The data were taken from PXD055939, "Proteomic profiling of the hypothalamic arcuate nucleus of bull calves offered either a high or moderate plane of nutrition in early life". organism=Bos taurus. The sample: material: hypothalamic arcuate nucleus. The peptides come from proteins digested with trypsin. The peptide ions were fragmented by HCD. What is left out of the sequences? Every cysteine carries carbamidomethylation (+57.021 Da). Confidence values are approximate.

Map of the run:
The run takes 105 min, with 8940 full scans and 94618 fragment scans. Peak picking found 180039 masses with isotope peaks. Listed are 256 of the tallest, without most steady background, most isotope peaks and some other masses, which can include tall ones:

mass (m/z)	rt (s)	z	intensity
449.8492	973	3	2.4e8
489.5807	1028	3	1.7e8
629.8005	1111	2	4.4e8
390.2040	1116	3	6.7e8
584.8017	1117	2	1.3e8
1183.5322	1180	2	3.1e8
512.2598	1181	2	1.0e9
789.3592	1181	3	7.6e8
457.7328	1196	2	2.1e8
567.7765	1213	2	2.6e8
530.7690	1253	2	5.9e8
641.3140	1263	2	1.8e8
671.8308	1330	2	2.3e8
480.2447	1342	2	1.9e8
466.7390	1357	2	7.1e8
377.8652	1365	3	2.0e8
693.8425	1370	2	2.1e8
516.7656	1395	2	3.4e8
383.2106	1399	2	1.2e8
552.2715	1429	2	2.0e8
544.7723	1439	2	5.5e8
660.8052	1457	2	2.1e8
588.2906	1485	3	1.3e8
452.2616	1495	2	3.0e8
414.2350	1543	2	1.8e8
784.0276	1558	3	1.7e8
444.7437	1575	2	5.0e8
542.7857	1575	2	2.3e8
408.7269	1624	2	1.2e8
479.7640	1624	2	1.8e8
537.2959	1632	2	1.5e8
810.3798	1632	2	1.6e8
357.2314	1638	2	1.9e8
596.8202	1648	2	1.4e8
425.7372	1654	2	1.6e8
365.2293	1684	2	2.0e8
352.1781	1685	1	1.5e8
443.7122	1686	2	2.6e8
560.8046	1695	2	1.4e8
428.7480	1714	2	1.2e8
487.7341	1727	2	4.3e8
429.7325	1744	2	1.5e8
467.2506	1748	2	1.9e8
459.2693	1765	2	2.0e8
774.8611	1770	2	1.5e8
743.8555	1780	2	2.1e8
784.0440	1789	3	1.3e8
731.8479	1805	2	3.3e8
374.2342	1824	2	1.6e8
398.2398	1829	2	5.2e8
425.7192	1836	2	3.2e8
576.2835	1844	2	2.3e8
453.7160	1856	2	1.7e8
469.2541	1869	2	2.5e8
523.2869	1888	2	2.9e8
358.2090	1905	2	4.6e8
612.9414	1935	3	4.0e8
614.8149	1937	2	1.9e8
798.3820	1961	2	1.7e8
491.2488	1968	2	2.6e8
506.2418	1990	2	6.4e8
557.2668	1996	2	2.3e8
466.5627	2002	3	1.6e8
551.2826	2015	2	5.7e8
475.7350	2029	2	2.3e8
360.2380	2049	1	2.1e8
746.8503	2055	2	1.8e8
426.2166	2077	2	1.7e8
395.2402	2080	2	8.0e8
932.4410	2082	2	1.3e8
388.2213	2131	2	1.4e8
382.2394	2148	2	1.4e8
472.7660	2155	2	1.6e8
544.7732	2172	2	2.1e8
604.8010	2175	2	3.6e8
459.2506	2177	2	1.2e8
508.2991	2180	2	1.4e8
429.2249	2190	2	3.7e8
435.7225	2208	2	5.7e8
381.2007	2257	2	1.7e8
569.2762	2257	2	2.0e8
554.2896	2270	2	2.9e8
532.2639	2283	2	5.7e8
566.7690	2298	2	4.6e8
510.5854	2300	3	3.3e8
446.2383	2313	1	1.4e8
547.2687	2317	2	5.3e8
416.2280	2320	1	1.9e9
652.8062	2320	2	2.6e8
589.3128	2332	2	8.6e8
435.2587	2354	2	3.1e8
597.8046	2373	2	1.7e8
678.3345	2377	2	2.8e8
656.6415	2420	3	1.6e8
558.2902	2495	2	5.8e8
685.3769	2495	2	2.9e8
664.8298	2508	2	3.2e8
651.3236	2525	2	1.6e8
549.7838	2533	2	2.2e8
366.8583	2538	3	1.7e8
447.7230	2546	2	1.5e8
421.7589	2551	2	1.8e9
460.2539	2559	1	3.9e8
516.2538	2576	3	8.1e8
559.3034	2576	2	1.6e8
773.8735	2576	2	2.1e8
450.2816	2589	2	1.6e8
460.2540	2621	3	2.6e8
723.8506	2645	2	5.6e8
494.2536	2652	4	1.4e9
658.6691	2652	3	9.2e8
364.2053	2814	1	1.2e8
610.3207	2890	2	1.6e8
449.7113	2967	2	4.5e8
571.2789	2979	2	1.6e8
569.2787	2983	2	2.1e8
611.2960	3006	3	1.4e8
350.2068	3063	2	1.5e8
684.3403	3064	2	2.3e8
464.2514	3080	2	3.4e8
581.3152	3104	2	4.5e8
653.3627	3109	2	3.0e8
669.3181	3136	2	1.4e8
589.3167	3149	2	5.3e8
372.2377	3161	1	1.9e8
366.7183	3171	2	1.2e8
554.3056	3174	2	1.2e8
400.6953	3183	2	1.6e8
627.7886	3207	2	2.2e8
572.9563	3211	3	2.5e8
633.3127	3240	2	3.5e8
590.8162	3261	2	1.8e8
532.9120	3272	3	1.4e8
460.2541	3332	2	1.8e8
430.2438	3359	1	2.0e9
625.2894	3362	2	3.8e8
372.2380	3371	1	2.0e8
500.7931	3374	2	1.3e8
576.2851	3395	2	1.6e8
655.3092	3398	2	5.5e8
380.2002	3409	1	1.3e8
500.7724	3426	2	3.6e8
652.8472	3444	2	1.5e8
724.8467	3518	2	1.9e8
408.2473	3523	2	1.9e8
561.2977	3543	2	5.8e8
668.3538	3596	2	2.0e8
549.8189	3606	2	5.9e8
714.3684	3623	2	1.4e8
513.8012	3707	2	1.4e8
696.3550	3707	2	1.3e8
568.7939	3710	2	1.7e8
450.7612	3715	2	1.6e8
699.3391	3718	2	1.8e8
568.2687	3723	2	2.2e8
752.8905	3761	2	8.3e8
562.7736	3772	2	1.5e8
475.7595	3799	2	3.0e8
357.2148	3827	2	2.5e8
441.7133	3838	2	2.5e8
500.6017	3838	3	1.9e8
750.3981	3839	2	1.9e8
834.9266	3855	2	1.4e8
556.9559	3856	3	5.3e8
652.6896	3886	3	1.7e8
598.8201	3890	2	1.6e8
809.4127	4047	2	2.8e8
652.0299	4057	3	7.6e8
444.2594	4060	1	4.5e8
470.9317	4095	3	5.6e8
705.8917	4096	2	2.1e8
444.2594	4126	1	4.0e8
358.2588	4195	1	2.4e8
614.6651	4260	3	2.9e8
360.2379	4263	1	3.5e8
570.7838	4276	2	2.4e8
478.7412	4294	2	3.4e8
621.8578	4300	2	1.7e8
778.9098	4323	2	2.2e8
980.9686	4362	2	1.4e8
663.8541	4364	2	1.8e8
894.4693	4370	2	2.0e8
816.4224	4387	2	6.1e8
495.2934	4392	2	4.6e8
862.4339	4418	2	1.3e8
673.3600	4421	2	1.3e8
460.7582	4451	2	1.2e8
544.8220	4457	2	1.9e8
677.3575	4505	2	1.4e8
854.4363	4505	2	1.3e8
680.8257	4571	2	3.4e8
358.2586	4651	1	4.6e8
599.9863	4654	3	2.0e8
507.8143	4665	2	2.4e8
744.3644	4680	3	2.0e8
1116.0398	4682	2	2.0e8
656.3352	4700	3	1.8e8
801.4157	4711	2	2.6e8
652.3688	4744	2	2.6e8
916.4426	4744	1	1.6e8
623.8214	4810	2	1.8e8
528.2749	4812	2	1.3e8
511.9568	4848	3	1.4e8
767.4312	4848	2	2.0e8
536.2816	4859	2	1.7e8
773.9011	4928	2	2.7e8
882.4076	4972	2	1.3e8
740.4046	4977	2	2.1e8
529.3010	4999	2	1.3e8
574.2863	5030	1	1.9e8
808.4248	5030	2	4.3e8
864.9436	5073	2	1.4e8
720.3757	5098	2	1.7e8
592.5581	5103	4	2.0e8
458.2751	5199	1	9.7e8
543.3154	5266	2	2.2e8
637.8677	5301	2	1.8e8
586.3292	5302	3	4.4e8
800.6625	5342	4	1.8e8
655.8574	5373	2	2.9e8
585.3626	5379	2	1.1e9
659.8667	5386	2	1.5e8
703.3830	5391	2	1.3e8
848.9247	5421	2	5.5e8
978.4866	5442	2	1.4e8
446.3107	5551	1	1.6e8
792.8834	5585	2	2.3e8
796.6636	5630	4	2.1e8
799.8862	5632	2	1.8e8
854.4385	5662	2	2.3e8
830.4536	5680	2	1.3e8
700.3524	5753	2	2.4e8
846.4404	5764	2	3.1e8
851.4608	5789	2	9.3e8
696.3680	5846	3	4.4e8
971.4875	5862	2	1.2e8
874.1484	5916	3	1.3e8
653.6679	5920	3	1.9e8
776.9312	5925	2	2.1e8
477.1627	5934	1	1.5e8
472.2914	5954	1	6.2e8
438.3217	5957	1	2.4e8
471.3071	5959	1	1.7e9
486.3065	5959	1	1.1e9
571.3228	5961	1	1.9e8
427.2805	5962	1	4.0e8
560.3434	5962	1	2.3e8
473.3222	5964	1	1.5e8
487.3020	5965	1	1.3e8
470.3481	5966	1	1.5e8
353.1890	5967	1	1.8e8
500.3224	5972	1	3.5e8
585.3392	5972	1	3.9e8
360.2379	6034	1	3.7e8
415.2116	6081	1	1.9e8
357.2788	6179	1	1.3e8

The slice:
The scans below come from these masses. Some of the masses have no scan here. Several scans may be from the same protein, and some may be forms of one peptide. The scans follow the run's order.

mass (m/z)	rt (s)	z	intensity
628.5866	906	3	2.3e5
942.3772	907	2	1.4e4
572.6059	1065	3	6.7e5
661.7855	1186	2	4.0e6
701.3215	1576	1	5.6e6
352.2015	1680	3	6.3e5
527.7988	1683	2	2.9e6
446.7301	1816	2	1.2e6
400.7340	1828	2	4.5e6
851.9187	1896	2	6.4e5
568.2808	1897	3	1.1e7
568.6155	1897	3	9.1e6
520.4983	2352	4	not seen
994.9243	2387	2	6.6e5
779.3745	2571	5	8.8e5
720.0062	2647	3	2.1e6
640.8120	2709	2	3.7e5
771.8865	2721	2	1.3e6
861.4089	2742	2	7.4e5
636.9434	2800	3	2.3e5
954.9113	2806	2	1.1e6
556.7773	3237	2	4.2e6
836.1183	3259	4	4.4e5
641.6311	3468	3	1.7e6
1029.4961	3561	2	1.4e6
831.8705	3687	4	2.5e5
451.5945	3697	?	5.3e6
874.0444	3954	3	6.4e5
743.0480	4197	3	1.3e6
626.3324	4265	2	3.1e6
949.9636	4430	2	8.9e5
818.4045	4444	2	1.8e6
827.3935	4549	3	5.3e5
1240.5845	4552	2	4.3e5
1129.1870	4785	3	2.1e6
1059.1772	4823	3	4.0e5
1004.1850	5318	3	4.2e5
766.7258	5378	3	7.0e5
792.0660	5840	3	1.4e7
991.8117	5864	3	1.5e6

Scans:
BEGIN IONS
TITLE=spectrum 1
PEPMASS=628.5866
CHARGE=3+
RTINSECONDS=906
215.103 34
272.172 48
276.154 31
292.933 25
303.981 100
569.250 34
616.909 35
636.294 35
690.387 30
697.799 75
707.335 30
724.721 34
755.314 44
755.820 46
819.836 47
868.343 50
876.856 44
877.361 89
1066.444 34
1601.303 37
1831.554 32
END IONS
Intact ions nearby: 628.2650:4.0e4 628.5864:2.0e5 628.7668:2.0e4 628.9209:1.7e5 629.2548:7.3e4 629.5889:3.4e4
Peak labels: y2 +EK = 276.154, y9 = 1066.444, y12 2+ +AQE = 697.799, y13 2+ +D = 755.314, y14 2+ +E = 819.836, y15 2+ +N = 876.856, y15-NH3 2+ = 868.343, y13 2+ iso1 = 755.820, y15 2+ iso1 = 877.361
Top hit: MNEDAQEDSDKSEEEK, probability 0.90
From: Ankyrin 2 (ANK2, A0AAA9T728)

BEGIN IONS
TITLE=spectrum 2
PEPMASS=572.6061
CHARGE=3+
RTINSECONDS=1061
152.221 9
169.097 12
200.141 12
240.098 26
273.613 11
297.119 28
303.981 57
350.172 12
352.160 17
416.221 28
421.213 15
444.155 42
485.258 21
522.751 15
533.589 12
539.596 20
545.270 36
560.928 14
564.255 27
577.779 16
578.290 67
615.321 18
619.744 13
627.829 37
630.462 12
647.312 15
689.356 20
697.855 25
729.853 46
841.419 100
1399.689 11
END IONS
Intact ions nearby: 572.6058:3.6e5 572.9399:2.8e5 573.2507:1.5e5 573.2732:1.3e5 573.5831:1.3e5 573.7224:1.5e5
Peak labels: y4 = 416.221, y6 +AQ = 615.321, y8 +PE = 841.419, y8 2+ = 421.213, y9 2+ +K = 485.258, y11 2+ +GE = 578.290, y12 2+ +V = 627.829, y14 2+ +GM(ox) = 729.853, y14-CH4SO 2+ = 697.855, b2-H2O = 240.098, b3-H2O = 297.119, b4-H2O = 444.155
Top hit: EQGM(ox)VGEKPEAQGPSR, probability 0.90
From: Ankyrin 2 (ANK2, A0AAA9T728)

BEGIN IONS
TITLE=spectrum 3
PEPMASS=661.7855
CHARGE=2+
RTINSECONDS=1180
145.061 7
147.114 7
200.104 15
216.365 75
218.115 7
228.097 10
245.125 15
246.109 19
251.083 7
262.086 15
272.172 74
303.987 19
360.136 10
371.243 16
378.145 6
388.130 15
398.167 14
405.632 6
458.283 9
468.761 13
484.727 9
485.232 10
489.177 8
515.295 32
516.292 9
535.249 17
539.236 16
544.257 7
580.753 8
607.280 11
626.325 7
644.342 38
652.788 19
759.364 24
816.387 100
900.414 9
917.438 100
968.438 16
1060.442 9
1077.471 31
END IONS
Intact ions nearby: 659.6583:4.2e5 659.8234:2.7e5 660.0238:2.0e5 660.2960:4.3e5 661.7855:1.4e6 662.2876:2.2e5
Peak labels: y2 +PR = 272.172, y3 +V = 371.243, y5 +GS = 515.295, y6 +E = 644.342, y7 +D = 759.364, y8 +G = 816.387, y9 +T = 917.438, y10 +C = 1077.471, y10 2+ = 539.236, b2 +SG = 145.061, b3 +T = 246.109, y6-H2O = 626.325, y9-NH3 = 900.414, y10-NH3 = 1060.442, y11-H2O 2+ = 580.753, b3-H2O = 228.097, b4-H2O = 388.130, b5-H2O = 489.177, a3 = 218.115, parent-H2O 2+ = 652.788, TC internal = 262.086
Top hit: SGTCTGDEGSVPR, probability 0.99
From: Ankyrin 2 (ANK2, A0AAA9T728)

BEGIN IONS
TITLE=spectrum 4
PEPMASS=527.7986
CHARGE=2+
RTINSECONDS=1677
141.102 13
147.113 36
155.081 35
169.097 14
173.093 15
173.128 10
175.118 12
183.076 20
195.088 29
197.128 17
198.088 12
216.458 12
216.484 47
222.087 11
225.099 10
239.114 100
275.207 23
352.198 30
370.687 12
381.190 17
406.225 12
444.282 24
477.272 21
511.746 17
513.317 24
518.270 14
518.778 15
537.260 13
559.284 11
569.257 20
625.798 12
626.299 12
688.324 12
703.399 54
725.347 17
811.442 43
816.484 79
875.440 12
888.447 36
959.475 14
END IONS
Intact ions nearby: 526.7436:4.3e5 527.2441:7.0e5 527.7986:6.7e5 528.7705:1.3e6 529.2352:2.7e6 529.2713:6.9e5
Peak labels: y1 +K = 147.113, y4 +PSL = 444.282, y7 +TAS = 703.399, y8 +L = 816.484, y9 2+ +H = 477.272, b2 +TH = 239.114, b3 +L = 352.198
Top hit: THLTASPSLK, probability 0.99
From: Ankyrin 2 (ANK2, A0AAA9T728)

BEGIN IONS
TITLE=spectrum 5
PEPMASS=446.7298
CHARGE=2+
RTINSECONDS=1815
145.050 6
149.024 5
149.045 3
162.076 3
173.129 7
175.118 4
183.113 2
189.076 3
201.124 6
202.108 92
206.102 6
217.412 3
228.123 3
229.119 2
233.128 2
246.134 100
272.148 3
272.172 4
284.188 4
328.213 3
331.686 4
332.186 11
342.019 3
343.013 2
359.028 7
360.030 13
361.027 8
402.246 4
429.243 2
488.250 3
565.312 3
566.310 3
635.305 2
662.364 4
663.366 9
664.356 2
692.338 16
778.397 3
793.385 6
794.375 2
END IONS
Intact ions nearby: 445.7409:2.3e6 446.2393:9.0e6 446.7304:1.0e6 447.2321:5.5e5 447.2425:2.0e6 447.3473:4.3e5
Peak labels: y1 +R = 175.118, y2 +P = 272.172, y4 +SE = 488.250, y6 +GF = 692.338, y7 +T = 793.385, b2 +VT = 201.124, b2-H2O = 183.113, a2 = 173.129
Top hit: VTGFSEPR, probability 0.90
From: Ankyrin 2 (ANK2, A0AAA9T728)

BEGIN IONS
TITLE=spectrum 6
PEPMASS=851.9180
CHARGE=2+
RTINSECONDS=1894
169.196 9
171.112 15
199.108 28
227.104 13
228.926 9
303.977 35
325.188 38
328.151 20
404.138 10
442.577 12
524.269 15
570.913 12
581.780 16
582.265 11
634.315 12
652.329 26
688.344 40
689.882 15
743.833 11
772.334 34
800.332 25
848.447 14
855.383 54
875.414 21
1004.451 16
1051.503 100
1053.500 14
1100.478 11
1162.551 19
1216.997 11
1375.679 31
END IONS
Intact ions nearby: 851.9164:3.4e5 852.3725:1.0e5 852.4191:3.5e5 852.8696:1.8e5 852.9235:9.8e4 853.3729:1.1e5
Peak labels: y7 = 855.383, y9 +PV = 1051.503, y12 +PVQ = 1375.679, y12 2+ = 688.344, b2 +TP = 199.108, b3 +E = 328.151, b5 +PV = 524.269, b6 +Q = 652.329, b8 +PV = 848.447, b6-H2O = 634.315, a2 = 171.112, PE internal = 227.104, PVQ internal = 325.188
Top hit: TPEPVQPVPEEESHK, probability 0.90
From: Ankyrin 2 (ANK2, A0AAA9T728)

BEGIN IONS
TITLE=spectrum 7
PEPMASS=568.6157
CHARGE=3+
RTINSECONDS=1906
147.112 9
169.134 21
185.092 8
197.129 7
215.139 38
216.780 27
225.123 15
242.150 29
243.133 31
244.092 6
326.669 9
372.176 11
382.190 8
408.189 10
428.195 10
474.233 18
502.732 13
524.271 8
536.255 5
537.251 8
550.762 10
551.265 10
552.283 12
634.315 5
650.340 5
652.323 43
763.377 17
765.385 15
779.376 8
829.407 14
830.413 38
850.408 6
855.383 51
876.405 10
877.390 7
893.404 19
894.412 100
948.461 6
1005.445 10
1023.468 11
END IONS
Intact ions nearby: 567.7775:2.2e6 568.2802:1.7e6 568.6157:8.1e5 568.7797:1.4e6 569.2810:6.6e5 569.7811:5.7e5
Peak labels: y1 +K = 147.112, y7 = 855.383, y7 2+ = 428.195, b5 = 524.271, b6 +Q = 652.323, b6-H2O = 634.315
Top hit: TPEPVQPVPEEESHK isolated at M+1, probability 0.40
From: Ankyrin 2 (ANK2, A0AAA9T728), if the peptide is right

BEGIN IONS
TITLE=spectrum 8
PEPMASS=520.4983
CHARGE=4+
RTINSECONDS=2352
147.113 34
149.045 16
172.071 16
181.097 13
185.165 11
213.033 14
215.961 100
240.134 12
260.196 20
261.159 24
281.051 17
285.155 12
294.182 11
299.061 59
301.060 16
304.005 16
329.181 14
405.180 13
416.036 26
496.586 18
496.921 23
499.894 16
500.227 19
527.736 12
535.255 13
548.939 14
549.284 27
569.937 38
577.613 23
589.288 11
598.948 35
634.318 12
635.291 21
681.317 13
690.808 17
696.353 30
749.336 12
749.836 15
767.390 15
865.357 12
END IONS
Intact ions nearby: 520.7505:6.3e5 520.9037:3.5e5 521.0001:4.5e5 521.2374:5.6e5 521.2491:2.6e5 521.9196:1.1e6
Peak labels: y1 +K = 147.113, y4 +ECV = 535.255, y5 +V = 634.318, y13 2+ = 749.336, y13 3+ = 499.894, y15 3+ +PL = 569.937, y16 3+ +S = 598.948, b2 +NG = 172.071, b3 +L = 285.155, y9-NH3 2+ = 527.736, y13 3+ iso1 = 500.227, y13 2+ iso1 = 749.836
Top hit: NGLSPLHM(ox)AAQGDHVECVK, probability 0.90
From: Ankyrin 2 (ANK2, A0AAA9T728)

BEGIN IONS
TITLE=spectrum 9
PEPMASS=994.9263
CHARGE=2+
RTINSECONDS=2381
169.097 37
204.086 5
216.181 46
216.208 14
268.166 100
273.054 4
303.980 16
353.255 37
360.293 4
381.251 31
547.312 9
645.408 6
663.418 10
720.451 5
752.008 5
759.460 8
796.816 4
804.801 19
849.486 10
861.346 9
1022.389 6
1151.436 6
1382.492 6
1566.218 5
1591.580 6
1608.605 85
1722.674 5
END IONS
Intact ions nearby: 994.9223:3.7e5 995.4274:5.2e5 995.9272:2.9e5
Peak labels: y9 = 1022.389, y10 +E = 1151.436, y12 +CA = 1382.492, y14 +PE = 1608.605, y14 2+ = 804.801, y15 2+ +I = 861.346, b2 +PA = 169.097, b3 +V = 268.166, b4 +I = 381.251, y14-NH3 = 1591.580, a4 = 353.255
Top hit: PAVIPECAEEDDSENGEK, probability 0.90
From: Ankyrin 2 (ANK2, A0AAA9T728)

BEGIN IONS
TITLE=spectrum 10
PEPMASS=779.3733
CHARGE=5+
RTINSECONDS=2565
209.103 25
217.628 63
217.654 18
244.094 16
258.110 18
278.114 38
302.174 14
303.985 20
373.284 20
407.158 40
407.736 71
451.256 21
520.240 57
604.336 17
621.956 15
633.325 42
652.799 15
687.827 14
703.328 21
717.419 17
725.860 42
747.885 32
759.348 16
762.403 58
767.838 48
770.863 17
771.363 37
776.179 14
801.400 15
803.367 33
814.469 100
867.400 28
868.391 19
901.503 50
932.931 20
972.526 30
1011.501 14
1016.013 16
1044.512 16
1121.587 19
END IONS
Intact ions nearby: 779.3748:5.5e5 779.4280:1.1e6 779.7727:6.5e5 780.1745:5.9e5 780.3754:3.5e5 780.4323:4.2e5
Peak labels: y6 = 604.336, y7 +L = 717.419, y8 +P = 814.469, y8 2+ = 407.736, y9 +S = 901.503, y9 2+ = 451.256, y10 +A = 972.526, y21 2+ = 1016.013, b2 +AH = 209.103, b12 2+ = 652.799, b13 2+ +T = 703.328, b14 2+ +E = 767.838, b15 2+ +A = 803.367, b16 2+ +Q = 867.400, QE internal = 258.110
Top hit: AHISPSHETQTDTEAQESTATKPSGEAEASPLSEAAVK, probability 0.90
From: Ankyrin 2 (ANK2, A0AAA9T728)

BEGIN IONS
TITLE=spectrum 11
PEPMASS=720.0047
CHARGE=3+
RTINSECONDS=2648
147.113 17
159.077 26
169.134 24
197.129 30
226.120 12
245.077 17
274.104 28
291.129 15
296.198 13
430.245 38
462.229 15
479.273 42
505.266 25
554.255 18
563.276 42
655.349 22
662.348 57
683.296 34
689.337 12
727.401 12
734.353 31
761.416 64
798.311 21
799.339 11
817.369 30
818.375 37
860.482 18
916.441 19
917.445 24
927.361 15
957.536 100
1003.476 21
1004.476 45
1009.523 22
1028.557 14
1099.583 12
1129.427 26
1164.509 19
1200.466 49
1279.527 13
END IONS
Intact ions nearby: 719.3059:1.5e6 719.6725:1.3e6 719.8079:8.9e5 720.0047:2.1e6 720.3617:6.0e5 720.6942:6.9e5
Peak labels: y4 = 462.229, y5 +T = 563.276, y6 +V = 662.348, y7 +V = 761.416, y8 +V = 860.482, y9 +P = 957.536, y9 2+ = 479.273, y10 +A = 1028.557, b5 = 554.255, b6 +E = 683.296, b7 +D = 798.311, b8 +E = 927.361, b10 +SD = 1129.427, b11 +A = 1200.466, b12-H2O = 1279.527, PV-CO internal = 169.134, PV internal = 197.129, ED internal = 245.077, SDA internal = 274.104, PVV internal = 296.198
Top hit: HTESVEDESDAPVVVTTEGR isolated at M+1, probability 0.99
From: Ankyrin 2 (ANK2, A0AAA9T728)

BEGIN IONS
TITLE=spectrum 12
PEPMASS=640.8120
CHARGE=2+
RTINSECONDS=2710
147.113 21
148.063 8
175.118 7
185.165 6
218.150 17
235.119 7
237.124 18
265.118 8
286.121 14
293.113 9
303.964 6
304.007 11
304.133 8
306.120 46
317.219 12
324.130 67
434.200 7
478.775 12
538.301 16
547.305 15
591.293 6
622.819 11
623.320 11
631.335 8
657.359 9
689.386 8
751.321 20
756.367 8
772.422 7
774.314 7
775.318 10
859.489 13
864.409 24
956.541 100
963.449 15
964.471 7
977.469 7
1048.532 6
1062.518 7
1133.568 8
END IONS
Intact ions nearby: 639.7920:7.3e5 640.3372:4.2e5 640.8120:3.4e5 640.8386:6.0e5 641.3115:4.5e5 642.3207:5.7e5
Peak labels: y1 +R = 175.118, y4 +GSD = 434.200, y7 +TTD = 751.321, y8 +L = 864.409, y10 +AI = 1048.532, b3 +MTA = 304.133, b3-H2O = 286.121
Top hit: MTAILTTDGSDR, probability 0.90
From: Ankyrin 2 (ANK2, A0AAA9T728)

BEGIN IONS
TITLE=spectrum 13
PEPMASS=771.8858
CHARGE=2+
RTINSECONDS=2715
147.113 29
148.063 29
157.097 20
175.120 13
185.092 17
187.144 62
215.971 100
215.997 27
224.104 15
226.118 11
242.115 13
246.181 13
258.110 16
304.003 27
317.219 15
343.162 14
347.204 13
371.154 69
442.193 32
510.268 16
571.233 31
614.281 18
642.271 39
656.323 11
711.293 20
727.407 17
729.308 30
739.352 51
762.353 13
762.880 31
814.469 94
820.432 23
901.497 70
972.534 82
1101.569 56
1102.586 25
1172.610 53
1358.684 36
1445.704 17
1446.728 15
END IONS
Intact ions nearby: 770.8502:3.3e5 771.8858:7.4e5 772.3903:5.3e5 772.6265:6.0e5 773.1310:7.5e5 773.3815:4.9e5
Relative to scan 10, this peptide measures about 2350.07 Da lighter. Recurring here: that scan's y8, y9 and y10.
Peak labels: y1 +K = 147.113, y2 +V = 246.181, y3 +A = 317.219, y8 = 814.469, y9 +S = 901.497, y10 +A = 972.534, y11 +E = 1101.569, y12 +A = 1172.610, y14 +GE = 1358.684, y15 +S = 1445.704, b2 +PS = 185.092, b3 +G = 242.115, b4 +E = 371.154, b5 +A = 442.193, b6 +E = 571.233, b7 +A = 642.271, b8 +S = 729.308, b3-H2O = 224.104, b8-H2O = 711.293, a2 = 157.097, a4 = 343.162, a7 = 614.281, parent-H2O 2+ = 762.880, GEA internal = 258.110
Top hit: PSGEAEASPLSEAAVK, probability 0.99
From: Ankyrin 2 (ANK2, A0AAA9T728)

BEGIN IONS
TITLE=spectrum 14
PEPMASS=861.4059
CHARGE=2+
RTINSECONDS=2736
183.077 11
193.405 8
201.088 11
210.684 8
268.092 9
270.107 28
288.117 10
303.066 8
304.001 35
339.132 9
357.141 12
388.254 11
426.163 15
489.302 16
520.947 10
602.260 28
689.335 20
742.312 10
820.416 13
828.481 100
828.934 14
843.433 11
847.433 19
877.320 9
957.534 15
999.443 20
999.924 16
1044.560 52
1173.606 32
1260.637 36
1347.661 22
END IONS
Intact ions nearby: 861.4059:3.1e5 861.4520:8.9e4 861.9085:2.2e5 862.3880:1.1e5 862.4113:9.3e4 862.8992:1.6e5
Peak labels: y3 +QLK = 388.254, y4 +T = 489.302, y7 +PEL = 828.481, y8 +E = 957.534, y9 +S = 1044.560, y10 +E = 1173.606, y11 +S = 1260.637, y12 +S = 1347.661, b2 +EA = 201.088, b3 +S = 288.117, b2-H2O = 183.077, b3-H2O = 270.107, b4-H2O = 357.141
Top hit: EASSSSESEPELTQLK, probability 0.99
From: Ankyrin 2 (ANK2, A0AAA9T728)

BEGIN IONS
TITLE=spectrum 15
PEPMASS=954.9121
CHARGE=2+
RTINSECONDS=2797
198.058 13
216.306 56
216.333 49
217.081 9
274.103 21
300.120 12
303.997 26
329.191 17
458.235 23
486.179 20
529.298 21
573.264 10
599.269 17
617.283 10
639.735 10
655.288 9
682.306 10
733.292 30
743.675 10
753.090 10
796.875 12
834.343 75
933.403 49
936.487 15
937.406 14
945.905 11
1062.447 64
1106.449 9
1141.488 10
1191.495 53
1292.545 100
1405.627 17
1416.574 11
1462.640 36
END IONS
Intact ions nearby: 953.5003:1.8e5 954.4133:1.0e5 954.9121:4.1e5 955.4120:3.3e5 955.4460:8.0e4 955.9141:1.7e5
Peak labels: y3 +GPR = 329.191, y4 +E = 458.235, y5 +D = 573.264, y6 +C = 733.292, y7 +T = 834.343, y8 +V = 933.403, y9 +E = 1062.447, y10 +E = 1191.495, y11 +T = 1292.545, y12 +L = 1405.627, y13 +G = 1462.640, b6 = 617.283, b3-H2O = 300.120, b5-H2O = 486.179, b6-H2O = 599.269, parent-H2O 2+ = 945.905, SE internal = 217.081, SEG internal = 274.103
Top hit: ETSEGLTEEVTCDEGPR, probability 0.99
From: Ankyrin 2 (ANK2, A0AAA9T728)

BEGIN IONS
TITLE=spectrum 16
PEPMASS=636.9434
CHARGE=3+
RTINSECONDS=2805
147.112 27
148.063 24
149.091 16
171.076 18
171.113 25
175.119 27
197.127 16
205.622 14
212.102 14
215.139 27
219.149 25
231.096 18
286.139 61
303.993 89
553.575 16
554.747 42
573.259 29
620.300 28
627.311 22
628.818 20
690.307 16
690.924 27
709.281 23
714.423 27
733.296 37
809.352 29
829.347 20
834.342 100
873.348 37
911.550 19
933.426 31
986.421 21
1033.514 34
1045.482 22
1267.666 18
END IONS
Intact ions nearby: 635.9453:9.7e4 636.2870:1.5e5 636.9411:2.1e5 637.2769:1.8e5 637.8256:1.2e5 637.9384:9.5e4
The same neutral mass as scan 15, at another charge and at about the same time. Recurring here: scan 15's y5, y6 and y7.
Peak labels: y1 +R = 175.119, y5 = 573.259, y6 +C = 733.296, y7 +T = 834.342, y8 +V = 933.426, b2 +ET = 231.096, b8-H2O = 829.347
Top hit: ETSEGLTEEVTCDEGPR, probability 0.90
From: Ankyrin 2 (ANK2, A0AAA9T728)

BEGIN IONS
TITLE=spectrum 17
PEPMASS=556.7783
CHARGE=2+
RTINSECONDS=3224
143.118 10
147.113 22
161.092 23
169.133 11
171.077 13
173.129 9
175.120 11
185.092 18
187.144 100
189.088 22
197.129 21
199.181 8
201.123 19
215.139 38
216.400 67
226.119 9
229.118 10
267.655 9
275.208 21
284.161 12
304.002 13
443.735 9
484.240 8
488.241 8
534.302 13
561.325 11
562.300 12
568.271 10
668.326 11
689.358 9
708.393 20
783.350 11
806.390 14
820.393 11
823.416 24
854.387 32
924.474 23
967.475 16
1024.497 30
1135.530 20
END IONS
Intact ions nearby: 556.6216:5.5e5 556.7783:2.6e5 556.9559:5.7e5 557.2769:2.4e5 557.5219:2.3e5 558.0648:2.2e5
Peak labels: y1 +K = 147.113, y5 = 561.325, y6 +F = 708.393, y7 +D = 823.416, y8 +T = 924.474, b2 +TS = 189.088, y7-NH3 = 806.390, b2-H2O = 171.077, a2 = 161.092
Top hit: TSTDFSDVIK, probability 0.99
From: Ankyrin 2 (ANK2, A0AAA9T728)

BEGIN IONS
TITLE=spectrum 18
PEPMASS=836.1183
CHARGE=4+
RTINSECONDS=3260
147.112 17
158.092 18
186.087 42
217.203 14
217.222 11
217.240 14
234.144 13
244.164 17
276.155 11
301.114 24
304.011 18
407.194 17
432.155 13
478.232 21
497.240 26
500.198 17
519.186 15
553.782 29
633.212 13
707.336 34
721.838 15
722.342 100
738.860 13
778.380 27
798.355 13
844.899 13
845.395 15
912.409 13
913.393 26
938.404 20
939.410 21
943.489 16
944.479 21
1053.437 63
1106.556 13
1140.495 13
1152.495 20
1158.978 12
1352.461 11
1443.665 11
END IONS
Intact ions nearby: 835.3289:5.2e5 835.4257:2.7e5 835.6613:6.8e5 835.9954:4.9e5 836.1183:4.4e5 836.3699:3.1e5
Peak labels: y1 +K = 147.112, y2 +S = 234.144, y7 = 798.355, y8 +N(deam) = 913.393, b9 2+ = 497.240, b10 +L = 1106.556, b10 2+ = 553.782, b14 2+ = 738.860, b16 2+ +PD = 844.899, b15-H2O 2+ = 778.380, b16 2+ iso1 = 845.395
Top hit: SRLPEDSHALPTDGPDM(ox)SYDDLN(deam)GDTYQSK, probability 0.35; or SRLPEDSHALPTDGPDM(ox)SYDDLNGDTYQSK isolated at M+1, probability 0.25
The 1 Da shift has two readings: isotope or deamidation.
From: Ankyrin 2 (ANK2, A0AAA9T728), if the peptide is right

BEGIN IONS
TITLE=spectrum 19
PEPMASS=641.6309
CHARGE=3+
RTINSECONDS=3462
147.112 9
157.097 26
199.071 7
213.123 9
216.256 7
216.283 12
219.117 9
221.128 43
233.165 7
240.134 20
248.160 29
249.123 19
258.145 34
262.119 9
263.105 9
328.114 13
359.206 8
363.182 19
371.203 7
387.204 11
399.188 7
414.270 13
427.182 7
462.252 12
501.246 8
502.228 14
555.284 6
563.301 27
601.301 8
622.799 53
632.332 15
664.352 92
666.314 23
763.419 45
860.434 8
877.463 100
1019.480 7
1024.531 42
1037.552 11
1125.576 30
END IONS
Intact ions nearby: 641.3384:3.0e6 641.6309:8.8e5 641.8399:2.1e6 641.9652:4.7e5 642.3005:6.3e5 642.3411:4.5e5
Peak labels: y1 +K = 147.112, y3 +SH = 371.203, y9 = 1019.480, y12 2+ +PGA = 622.799, y13 2+ +S = 666.314, b2-H2O = 199.071, b3-H2O = 328.114, b4-H2O = 427.182
Top hit: ESEVFSPGADESFAVSHK, probability 0.90
From: Ankyrin 2 (ANK2, A0AAA9T728)

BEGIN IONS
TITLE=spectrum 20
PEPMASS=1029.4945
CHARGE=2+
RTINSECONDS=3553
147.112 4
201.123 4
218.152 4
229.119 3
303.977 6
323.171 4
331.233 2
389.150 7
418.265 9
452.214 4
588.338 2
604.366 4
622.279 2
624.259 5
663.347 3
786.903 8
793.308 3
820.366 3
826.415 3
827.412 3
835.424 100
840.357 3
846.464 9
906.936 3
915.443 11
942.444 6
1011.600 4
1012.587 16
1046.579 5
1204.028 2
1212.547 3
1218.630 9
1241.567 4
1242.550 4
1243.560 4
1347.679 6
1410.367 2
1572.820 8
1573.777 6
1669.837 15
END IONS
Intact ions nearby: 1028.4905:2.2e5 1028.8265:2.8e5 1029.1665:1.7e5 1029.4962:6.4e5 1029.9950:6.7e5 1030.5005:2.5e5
Peak labels: y1 +K = 147.112, y2 +A = 218.152, y3 +L = 331.233, y4 +S = 418.265, y6 +SV = 604.366, y9 +GGQ = 846.464, y11 +SL = 1046.579, y13 +GD = 1218.630, y14 +E = 1347.679, y16 2+ +PQ = 786.903, y17 +P = 1669.837, y17 2+ = 835.424, y18 2+ +C = 915.443, b2 +DI = 229.119, b3 +C = 389.150, b7 = 840.357, y17-H2O 2+ = 826.415, y18-NH3 2+ = 906.936, a2 = 201.123, PPQ internal = 323.171, PPQE internal = 452.214, PPQEGD internal = 624.259
Top hit: DICPPQEGDSLGGQSVSLAK, probability 0.99
From: Ankyrin 2 (ANK2, A0AAA9T728)

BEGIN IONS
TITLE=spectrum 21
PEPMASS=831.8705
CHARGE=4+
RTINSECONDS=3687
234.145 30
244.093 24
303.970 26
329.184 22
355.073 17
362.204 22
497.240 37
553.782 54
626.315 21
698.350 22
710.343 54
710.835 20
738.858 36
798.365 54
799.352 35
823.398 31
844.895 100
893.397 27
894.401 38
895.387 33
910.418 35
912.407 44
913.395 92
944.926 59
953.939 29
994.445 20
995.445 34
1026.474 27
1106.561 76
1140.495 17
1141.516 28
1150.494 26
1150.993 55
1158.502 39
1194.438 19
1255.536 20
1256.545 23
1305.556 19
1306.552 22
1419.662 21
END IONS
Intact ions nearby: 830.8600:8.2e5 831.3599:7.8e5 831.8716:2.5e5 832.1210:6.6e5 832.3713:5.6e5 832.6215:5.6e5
Peak labels: y2 +SK = 234.145, y3 +Q = 362.204, y5 +TY = 626.315, y7 +GD = 798.365, y8 +N = 912.407, y11 +DDL = 1255.536, b6 = 698.350, b9 2+ +SHA = 497.240, b10 +L = 1106.561, b10 2+ = 553.782, b13 2+ +PTD = 710.343, b14 2+ +G = 738.858, b16 2+ +PD = 844.895, b17 2+ +M = 910.418, b18 2+ +S = 953.939, b21 2+ +YDD = 1150.494, y8-H2O = 894.401, y8-NH3 = 895.387, y24-NH3 2+ = 1305.556, b18-H2O 2+ = 944.926, b19-H2O 2+ = 1026.474, b21 2+ iso1 = 1150.993, y11 iso1 = 1256.545
Top hit: SRLPEDSHALPTDGPDMSYDDLNGDTYQSK, probability 0.99
From: Ankyrin 2 (ANK2, A0AAA9T728)

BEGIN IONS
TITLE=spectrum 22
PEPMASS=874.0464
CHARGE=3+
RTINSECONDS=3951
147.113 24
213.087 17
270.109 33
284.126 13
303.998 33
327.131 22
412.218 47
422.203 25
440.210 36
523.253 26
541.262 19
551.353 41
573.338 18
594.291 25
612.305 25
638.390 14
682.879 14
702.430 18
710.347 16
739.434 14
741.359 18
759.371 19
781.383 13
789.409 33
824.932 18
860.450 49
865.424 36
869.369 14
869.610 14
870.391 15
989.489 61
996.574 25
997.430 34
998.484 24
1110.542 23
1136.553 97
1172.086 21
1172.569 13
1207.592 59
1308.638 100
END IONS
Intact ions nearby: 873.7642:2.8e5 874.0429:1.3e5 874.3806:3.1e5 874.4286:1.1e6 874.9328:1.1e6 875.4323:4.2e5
Peak labels: b7 = 710.347, b8 +A = 781.383, b11 +TDL = 1110.542, b12 +P = 1207.592
Top hit: HLGDSSLATDLPSAKDDFEEDDNE, probability 0.60
From: a variant or close relative of Ankyrin 2 (ANK2, A0AAA9T728), if the peptide is right
Likely co-fragmented peptide: GPDGLTAFEATDNQAIK/2 at m/z 874.43, with y1 = 147.113, b3 = 270.109, b4 = 327.131, b6 = 541.262, y5 = 573.338, b8 = 759.371, y7 = 789.409, y8 = 860.450, y9 = 989.489, y10 = 1136.553, y12 = 1308.638

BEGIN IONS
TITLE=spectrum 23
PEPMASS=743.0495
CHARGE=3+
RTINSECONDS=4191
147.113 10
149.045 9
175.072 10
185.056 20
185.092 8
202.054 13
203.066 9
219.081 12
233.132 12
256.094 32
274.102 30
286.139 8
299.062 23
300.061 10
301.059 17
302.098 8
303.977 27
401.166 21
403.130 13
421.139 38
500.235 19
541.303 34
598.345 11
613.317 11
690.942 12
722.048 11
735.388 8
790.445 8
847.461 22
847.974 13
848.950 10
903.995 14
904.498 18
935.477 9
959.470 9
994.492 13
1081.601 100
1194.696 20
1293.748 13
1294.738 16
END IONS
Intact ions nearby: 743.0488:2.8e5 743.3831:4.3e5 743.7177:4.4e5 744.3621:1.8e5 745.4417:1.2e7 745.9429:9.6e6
Peak labels: y1 +K = 147.113, y10 = 1081.601, y10 2+ = 541.303, y11 +I = 1194.696, y12 +V = 1293.748, y16 2+ = 847.461, y17 2+ +I = 903.995, b2 +DS = 203.066, b3 +A = 274.102, b4 +M(ox) = 421.139, b2-H2O = 185.056, b3-H2O = 256.094, b4-H2O = 403.130, a2 = 175.072, PS internal = 185.092, AM(ox) internal = 219.081, DAV internal = 286.139, DDA internal = 302.098, DDAV internal = 401.166, y17 2+ iso1 = 904.498
Top hit: DSAM(ox)IDDAVVIPSHQVTTLAK, probability 0.90
From: Ankyrin 2 (ANK2, A0AAA9T728)

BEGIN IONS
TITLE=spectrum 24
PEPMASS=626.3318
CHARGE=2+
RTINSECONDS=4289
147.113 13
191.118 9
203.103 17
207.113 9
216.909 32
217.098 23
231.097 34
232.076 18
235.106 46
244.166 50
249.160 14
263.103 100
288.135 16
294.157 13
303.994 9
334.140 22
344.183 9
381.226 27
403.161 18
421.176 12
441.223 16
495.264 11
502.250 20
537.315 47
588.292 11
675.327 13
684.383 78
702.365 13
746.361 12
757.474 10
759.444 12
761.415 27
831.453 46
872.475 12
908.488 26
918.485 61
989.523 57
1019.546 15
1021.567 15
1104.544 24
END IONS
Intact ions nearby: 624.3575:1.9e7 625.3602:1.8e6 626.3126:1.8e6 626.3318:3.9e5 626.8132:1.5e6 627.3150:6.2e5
Peak labels: y7 = 761.415, y8 +F = 908.488, y9 +L = 1021.567, b2 +TE = 231.097, b3 +L = 344.183, a2 = 203.103
Top hit: TELFTEVASVR, probability 0.90
From: Ankyrin 2 (ANK2, A0AAA9T728)

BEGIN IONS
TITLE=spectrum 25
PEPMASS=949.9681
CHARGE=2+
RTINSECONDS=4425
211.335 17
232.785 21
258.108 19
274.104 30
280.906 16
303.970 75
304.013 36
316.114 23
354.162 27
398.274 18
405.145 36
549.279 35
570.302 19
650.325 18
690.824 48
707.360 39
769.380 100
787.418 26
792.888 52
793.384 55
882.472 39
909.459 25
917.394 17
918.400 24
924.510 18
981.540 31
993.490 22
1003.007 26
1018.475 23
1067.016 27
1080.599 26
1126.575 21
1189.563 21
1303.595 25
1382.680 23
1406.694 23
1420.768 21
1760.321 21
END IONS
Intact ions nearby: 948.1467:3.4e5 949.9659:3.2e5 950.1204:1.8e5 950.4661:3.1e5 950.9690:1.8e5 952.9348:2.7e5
Peak labels: y7 = 769.380, y8 +I = 882.472, y9 +V = 981.540, y10 +V = 1080.599, b3 +DSA = 274.104, b4 +M = 405.145, b9 = 918.400, PSHQV internal = 549.279, PSHQVT internal = 650.325
Top hit: DSAMIDDAVVIPSHQVTT, probability 0.90
From: Ankyrin 2 (ANK2, A0AAA9T728)

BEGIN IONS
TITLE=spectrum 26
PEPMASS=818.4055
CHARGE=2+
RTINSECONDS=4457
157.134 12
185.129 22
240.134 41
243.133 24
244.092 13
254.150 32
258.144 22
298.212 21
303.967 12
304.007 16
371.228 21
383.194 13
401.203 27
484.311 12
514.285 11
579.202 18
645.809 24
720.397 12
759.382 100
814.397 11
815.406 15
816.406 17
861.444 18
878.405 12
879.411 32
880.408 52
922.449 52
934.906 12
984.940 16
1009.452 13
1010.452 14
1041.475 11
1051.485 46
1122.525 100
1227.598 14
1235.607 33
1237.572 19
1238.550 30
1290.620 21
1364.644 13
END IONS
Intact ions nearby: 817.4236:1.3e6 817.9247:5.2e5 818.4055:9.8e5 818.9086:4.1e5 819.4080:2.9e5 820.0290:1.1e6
Peak labels: y6 = 759.382, y7 +Y = 922.449, y8 +E = 1051.485, y9 +A = 1122.525, y10 +I = 1235.607, y11 +E = 1364.644, b4 = 401.203, b5 +I = 514.285, b3-H2O = 254.150, b4-H2O = 383.194, IA-CO internal = 157.134, IA internal = 185.129, LE internal = 243.133
Top hit: ASLEIAEYPCVEVR, probability 0.90
From: Ankyrin 2 (ANK2, A0AAA9T728)

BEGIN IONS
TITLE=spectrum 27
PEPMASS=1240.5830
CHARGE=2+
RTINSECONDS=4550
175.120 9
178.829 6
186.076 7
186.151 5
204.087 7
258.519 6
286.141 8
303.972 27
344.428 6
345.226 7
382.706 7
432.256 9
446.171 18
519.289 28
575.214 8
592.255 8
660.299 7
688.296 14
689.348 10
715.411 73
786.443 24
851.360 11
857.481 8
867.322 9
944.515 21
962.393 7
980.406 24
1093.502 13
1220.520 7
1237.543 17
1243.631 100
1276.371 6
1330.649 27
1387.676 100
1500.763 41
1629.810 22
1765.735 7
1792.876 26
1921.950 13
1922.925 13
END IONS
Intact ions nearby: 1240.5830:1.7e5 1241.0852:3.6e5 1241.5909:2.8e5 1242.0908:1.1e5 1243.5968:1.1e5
Peak labels: y1 +R = 175.120, y3 +GL = 345.226, y4 +S = 432.256, y5 +S = 519.289, y7 +PV = 715.411, y8 +A = 786.443, y9 +A = 857.481, y10 +S = 944.515, y13 +PSD = 1243.631, y14 +S = 1330.649, y15 +G = 1387.676, y16 +I = 1500.763, y17 +E = 1629.810, y18 +Y = 1792.876, b4 = 446.171, b6 +LE = 688.296, b7 +Y = 851.360, b8 +E = 980.406, b9 +I = 1093.502, b11 +GS = 1237.543, b17 = 1765.735, b8-H2O = 962.393, a6 = 660.299, DGL internal = 286.141
Top hit: LCDGLEYEIGSPSDSAAPVSSGLR, probability 0.99
From: Ankyrin 2 (ANK2, A0AAA9T728)

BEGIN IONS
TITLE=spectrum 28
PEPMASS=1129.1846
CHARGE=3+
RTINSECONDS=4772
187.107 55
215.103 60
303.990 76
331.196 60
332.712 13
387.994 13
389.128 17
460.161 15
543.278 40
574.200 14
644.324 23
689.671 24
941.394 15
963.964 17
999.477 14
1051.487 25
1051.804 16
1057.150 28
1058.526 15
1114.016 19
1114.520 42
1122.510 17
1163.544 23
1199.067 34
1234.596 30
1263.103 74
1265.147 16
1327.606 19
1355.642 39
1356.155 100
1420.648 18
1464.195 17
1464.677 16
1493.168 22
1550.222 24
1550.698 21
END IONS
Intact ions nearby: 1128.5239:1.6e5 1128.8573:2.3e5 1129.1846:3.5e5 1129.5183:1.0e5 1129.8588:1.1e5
Peak labels: y3 +PSK = 331.196, y5 +PD = 543.278, y6 +T = 644.324, y10 = 1058.526, y21 2+ = 1114.016, y22 2+ +V = 1163.544, y23 2+ +A = 1199.067, y24 2+ +A = 1234.596, y25 2+ +G = 1263.103, y27 2+ +GQ = 1355.642, y32 3+ = 1057.150, b2 +DV = 215.103, a2 = 187.107, parent-H2O 3+ = 1122.510, DGSE internal = 389.128, y21 2+ iso1 = 1114.520, y27 2+ iso1 = 1356.155
Top hit: DVADGSEGQGAAVTEAVESSAEHQLTEATPDPSK isolated at M+2, probability 0.90
From: Ankyrin 2 (ANK2, A0AAA9T728)

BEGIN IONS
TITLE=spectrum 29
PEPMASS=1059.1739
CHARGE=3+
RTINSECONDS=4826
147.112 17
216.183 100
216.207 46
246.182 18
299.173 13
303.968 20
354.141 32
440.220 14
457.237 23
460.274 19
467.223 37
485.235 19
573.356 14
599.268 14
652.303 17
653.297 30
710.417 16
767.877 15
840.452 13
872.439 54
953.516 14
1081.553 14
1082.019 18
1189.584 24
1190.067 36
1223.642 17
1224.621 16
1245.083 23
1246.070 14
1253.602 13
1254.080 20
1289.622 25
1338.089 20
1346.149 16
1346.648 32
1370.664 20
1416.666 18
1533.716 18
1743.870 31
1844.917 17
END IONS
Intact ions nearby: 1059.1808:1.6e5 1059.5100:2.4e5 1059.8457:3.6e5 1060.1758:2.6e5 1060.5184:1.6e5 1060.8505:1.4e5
Peak labels: y1 +K = 147.112, y2 +V = 246.182, y4 +DV = 460.274, y5 +I = 573.356, y6 +H = 710.417, y8 +EN = 953.516, y9 +Q = 1081.553, y11 +AA = 1223.642, y12 +M(ox) = 1370.664, y13 +Y = 1533.716, y15 +PL = 1743.870, y15 2+ = 872.439, y16 +T = 1844.917, y19 2+ +NGF = 1082.019, y21 2+ +SQ = 1189.584, y22 2+ +Q = 1253.602, y24 2+ +NA = 1346.149, b5 = 485.235, b6 +N = 599.268, y22-NH3 2+ = 1245.083, b4-H2O = 354.141, b5-H2O = 467.223, b7-H2O = 652.303, b7-NH3 = 653.297, a5 = 457.237, ANI internal = 299.173, y24 2+ iso1 = 1346.648
Top hit: EGANINAQSQNGFTPLYM(ox)AAQENHIDVVK, probability 0.99
From: Ankyrin 2 (ANK2, A0AAA9T728)

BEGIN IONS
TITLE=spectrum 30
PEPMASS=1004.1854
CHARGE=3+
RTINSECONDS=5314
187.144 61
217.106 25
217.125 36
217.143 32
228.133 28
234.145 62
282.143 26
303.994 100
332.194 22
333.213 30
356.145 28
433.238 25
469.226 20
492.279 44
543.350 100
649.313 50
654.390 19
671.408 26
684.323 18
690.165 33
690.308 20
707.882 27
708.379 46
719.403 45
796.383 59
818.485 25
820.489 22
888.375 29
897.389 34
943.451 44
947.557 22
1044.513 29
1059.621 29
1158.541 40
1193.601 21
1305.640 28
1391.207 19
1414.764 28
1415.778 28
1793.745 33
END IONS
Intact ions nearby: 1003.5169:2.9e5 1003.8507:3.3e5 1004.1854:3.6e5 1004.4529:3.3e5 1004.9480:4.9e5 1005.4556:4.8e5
Peak labels: y2 +SK = 234.145, y3 +V = 333.213, y5 +PI = 543.350, y6 +Q = 671.408, y9 +IQF = 1059.621, y12 +PEE = 1414.764, y12 2+ = 707.882, b2 +VQ = 228.133, b7 = 719.403, y19-NH3 2+ = 1044.513, PPS internal = 282.143, PEE internal = 356.145, PEEI internal = 469.226, PPSPL internal = 492.279, y12 2+ iso1 = 708.379, y12 iso1 = 1415.778
Top hit: VQPPSPLPSSIDSNSSPEEIQFQPIVSK isolated at M+3, probability 0.90
From: Ankyrin 2 (ANK2, A0AAA9T728)

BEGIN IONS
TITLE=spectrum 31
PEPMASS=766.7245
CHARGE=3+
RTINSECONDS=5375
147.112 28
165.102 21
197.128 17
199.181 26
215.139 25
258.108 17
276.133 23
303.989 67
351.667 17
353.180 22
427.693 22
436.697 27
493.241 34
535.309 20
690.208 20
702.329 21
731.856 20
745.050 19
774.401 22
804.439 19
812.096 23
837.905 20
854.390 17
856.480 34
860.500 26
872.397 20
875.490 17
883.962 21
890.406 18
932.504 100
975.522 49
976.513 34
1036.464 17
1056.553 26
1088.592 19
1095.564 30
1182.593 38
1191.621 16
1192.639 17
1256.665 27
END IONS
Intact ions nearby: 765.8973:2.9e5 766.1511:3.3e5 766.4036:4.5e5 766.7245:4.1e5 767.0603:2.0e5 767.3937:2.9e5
Peak labels: y1 +K = 147.112, y7 = 804.439, y8 +A = 875.490, y9 +G = 932.504, y10 +Y = 1095.564, y11 +S = 1182.593, b6 = 702.329, b8 +ST = 890.406, b8-H2O = 872.397, GAE internal = 258.108
Top hit: NQM(ox)QIASTLLSYGAETNIVTK, probability 0.90
From: Ankyrin 2 (ANK2, A0AAA9T728)

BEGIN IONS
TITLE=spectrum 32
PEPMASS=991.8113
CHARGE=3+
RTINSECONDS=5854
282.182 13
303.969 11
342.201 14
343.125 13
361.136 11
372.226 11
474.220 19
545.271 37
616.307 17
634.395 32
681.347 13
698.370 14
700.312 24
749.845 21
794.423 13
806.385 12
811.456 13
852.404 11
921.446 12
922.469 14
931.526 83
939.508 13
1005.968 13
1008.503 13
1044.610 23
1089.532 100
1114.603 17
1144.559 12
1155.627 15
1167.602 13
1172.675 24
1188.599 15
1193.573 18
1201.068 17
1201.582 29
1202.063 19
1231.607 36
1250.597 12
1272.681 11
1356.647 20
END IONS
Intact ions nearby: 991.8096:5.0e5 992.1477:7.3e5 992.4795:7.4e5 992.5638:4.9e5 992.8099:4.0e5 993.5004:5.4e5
Peak labels: y3 +PQK = 372.226, y9 = 1089.532, y9 2+ = 545.271, y10 +V = 1188.599, y17 2+ = 1005.968, y20 2+ +NYL = 1201.068, y21 2+ +V = 1250.597, b4 = 361.136, b5 +L = 474.220, b11 = 1193.573, b4-H2O = 343.125
Top hit: DSTGLVNYLTEDLNSYVPPHEEQPQK, probability 0.90
From: Ankyrin 2 (ANK2, A0AAA9T728)

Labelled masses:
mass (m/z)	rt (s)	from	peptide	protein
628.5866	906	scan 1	MNEDAQEDSDKSEEEK	ANK2
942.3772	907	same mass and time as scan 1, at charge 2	MNEDAQEDSDKSEEEK	ANK2
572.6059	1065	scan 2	EQGM(ox)VGEKPEAQGPSR	ANK2
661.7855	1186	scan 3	SGTCTGDEGSVPR	ANK2
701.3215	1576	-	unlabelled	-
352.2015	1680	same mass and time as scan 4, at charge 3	THLTASPSLK	ANK2
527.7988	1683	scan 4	THLTASPSLK	ANK2
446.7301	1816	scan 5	VTGFSEPR	ANK2
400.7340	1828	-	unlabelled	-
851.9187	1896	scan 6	TPEPVQPVPEEESHK	ANK2
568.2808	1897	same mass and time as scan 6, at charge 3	TPEPVQPVPEEESHK	ANK2
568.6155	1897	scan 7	TPEPVQPVPEEESHK isolated at M+1 (only a guess)	ANK2, if the peptide is right
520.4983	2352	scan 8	NGLSPLHM(ox)AAQGDHVECVK	ANK2
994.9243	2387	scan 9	PAVIPECAEEDDSENGEK	ANK2
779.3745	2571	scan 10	AHISPSHETQTDTEAQESTATKPSGEAEASPLSEAAVK	ANK2
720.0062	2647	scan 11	HTESVEDESDAPVVVTTEGR isolated at M+1	ANK2
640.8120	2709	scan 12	MTAILTTDGSDR	ANK2
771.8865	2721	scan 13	PSGEAEASPLSEAAVK	ANK2
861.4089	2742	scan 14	EASSSSESEPELTQLK	ANK2
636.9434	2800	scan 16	ETSEGLTEEVTCDEGPR	ANK2
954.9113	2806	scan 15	ETSEGLTEEVTCDEGPR	ANK2
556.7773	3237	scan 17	TSTDFSDVIK	ANK2
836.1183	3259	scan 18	SRLPEDSHALPTDGPDM(ox)SYDDLN(deam)GDTYQSK (only a guess)	ANK2, if the peptide is right
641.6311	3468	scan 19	ESEVFSPGADESFAVSHK	ANK2
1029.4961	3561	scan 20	DICPPQEGDSLGGQSVSLAK	ANK2
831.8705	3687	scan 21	SRLPEDSHALPTDGPDMSYDDLNGDTYQSK	ANK2
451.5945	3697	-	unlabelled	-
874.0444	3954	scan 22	HLGDSSLATDLPSAKDDFEEDDNE (uncertain)	a variant or close relative of ANK2, if the peptide is right
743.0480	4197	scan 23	DSAM(ox)IDDAVVIPSHQVTTLAK	ANK2
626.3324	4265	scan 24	TELFTEVASVR	ANK2
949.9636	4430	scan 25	DSAMIDDAVVIPSHQVTT	ANK2
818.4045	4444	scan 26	ASLEIAEYPCVEVR	ANK2
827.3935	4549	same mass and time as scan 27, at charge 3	LCDGLEYEIGSPSDSAAPVSSGLR	ANK2
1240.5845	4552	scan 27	LCDGLEYEIGSPSDSAAPVSSGLR	ANK2
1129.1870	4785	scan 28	DVADGSEGQGAAVTEAVESSAEHQLTEATPDPSK isolated at M+2	ANK2
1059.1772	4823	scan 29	EGANINAQSQNGFTPLYM(ox)AAQENHIDVVK	ANK2
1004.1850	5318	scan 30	VQPPSPLPSSIDSNSSPEEIQFQPIVSK isolated at M+3	ANK2
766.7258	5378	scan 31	NQM(ox)QIASTLLSYGAETNIVTK	ANK2
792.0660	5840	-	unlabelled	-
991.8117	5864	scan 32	DSTGLVNYLTEDLNSYVPPHEEQPQK	ANK2

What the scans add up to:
- Scans 1, 2, 3, 4, 5, 6, 8, 9, 10, 11, 12, 13, 14, 15, 16, 17, 19, 20, 21, 23, 24, 25, 26, 27, 28, 29, 30, 31 and 32: 28 peptides of Ankyrin 2 (ANK2, A0AAA9T728). These scans cover residues 136-164, 348-366, 657-677, 953-973, 1564-1575, 1615-1627, 1654-1667, 1679-1720, 1852-1861, 2106-2113, 2140-2154, 2180-2189, 2332-2440, 2467-2484, 2546-2556, 2610-2627, 2687-2722, 2737-2764, 2770-2785 and 2789-2842 of its 4179 residues. Scans 7, 18 and 22 may belong here too.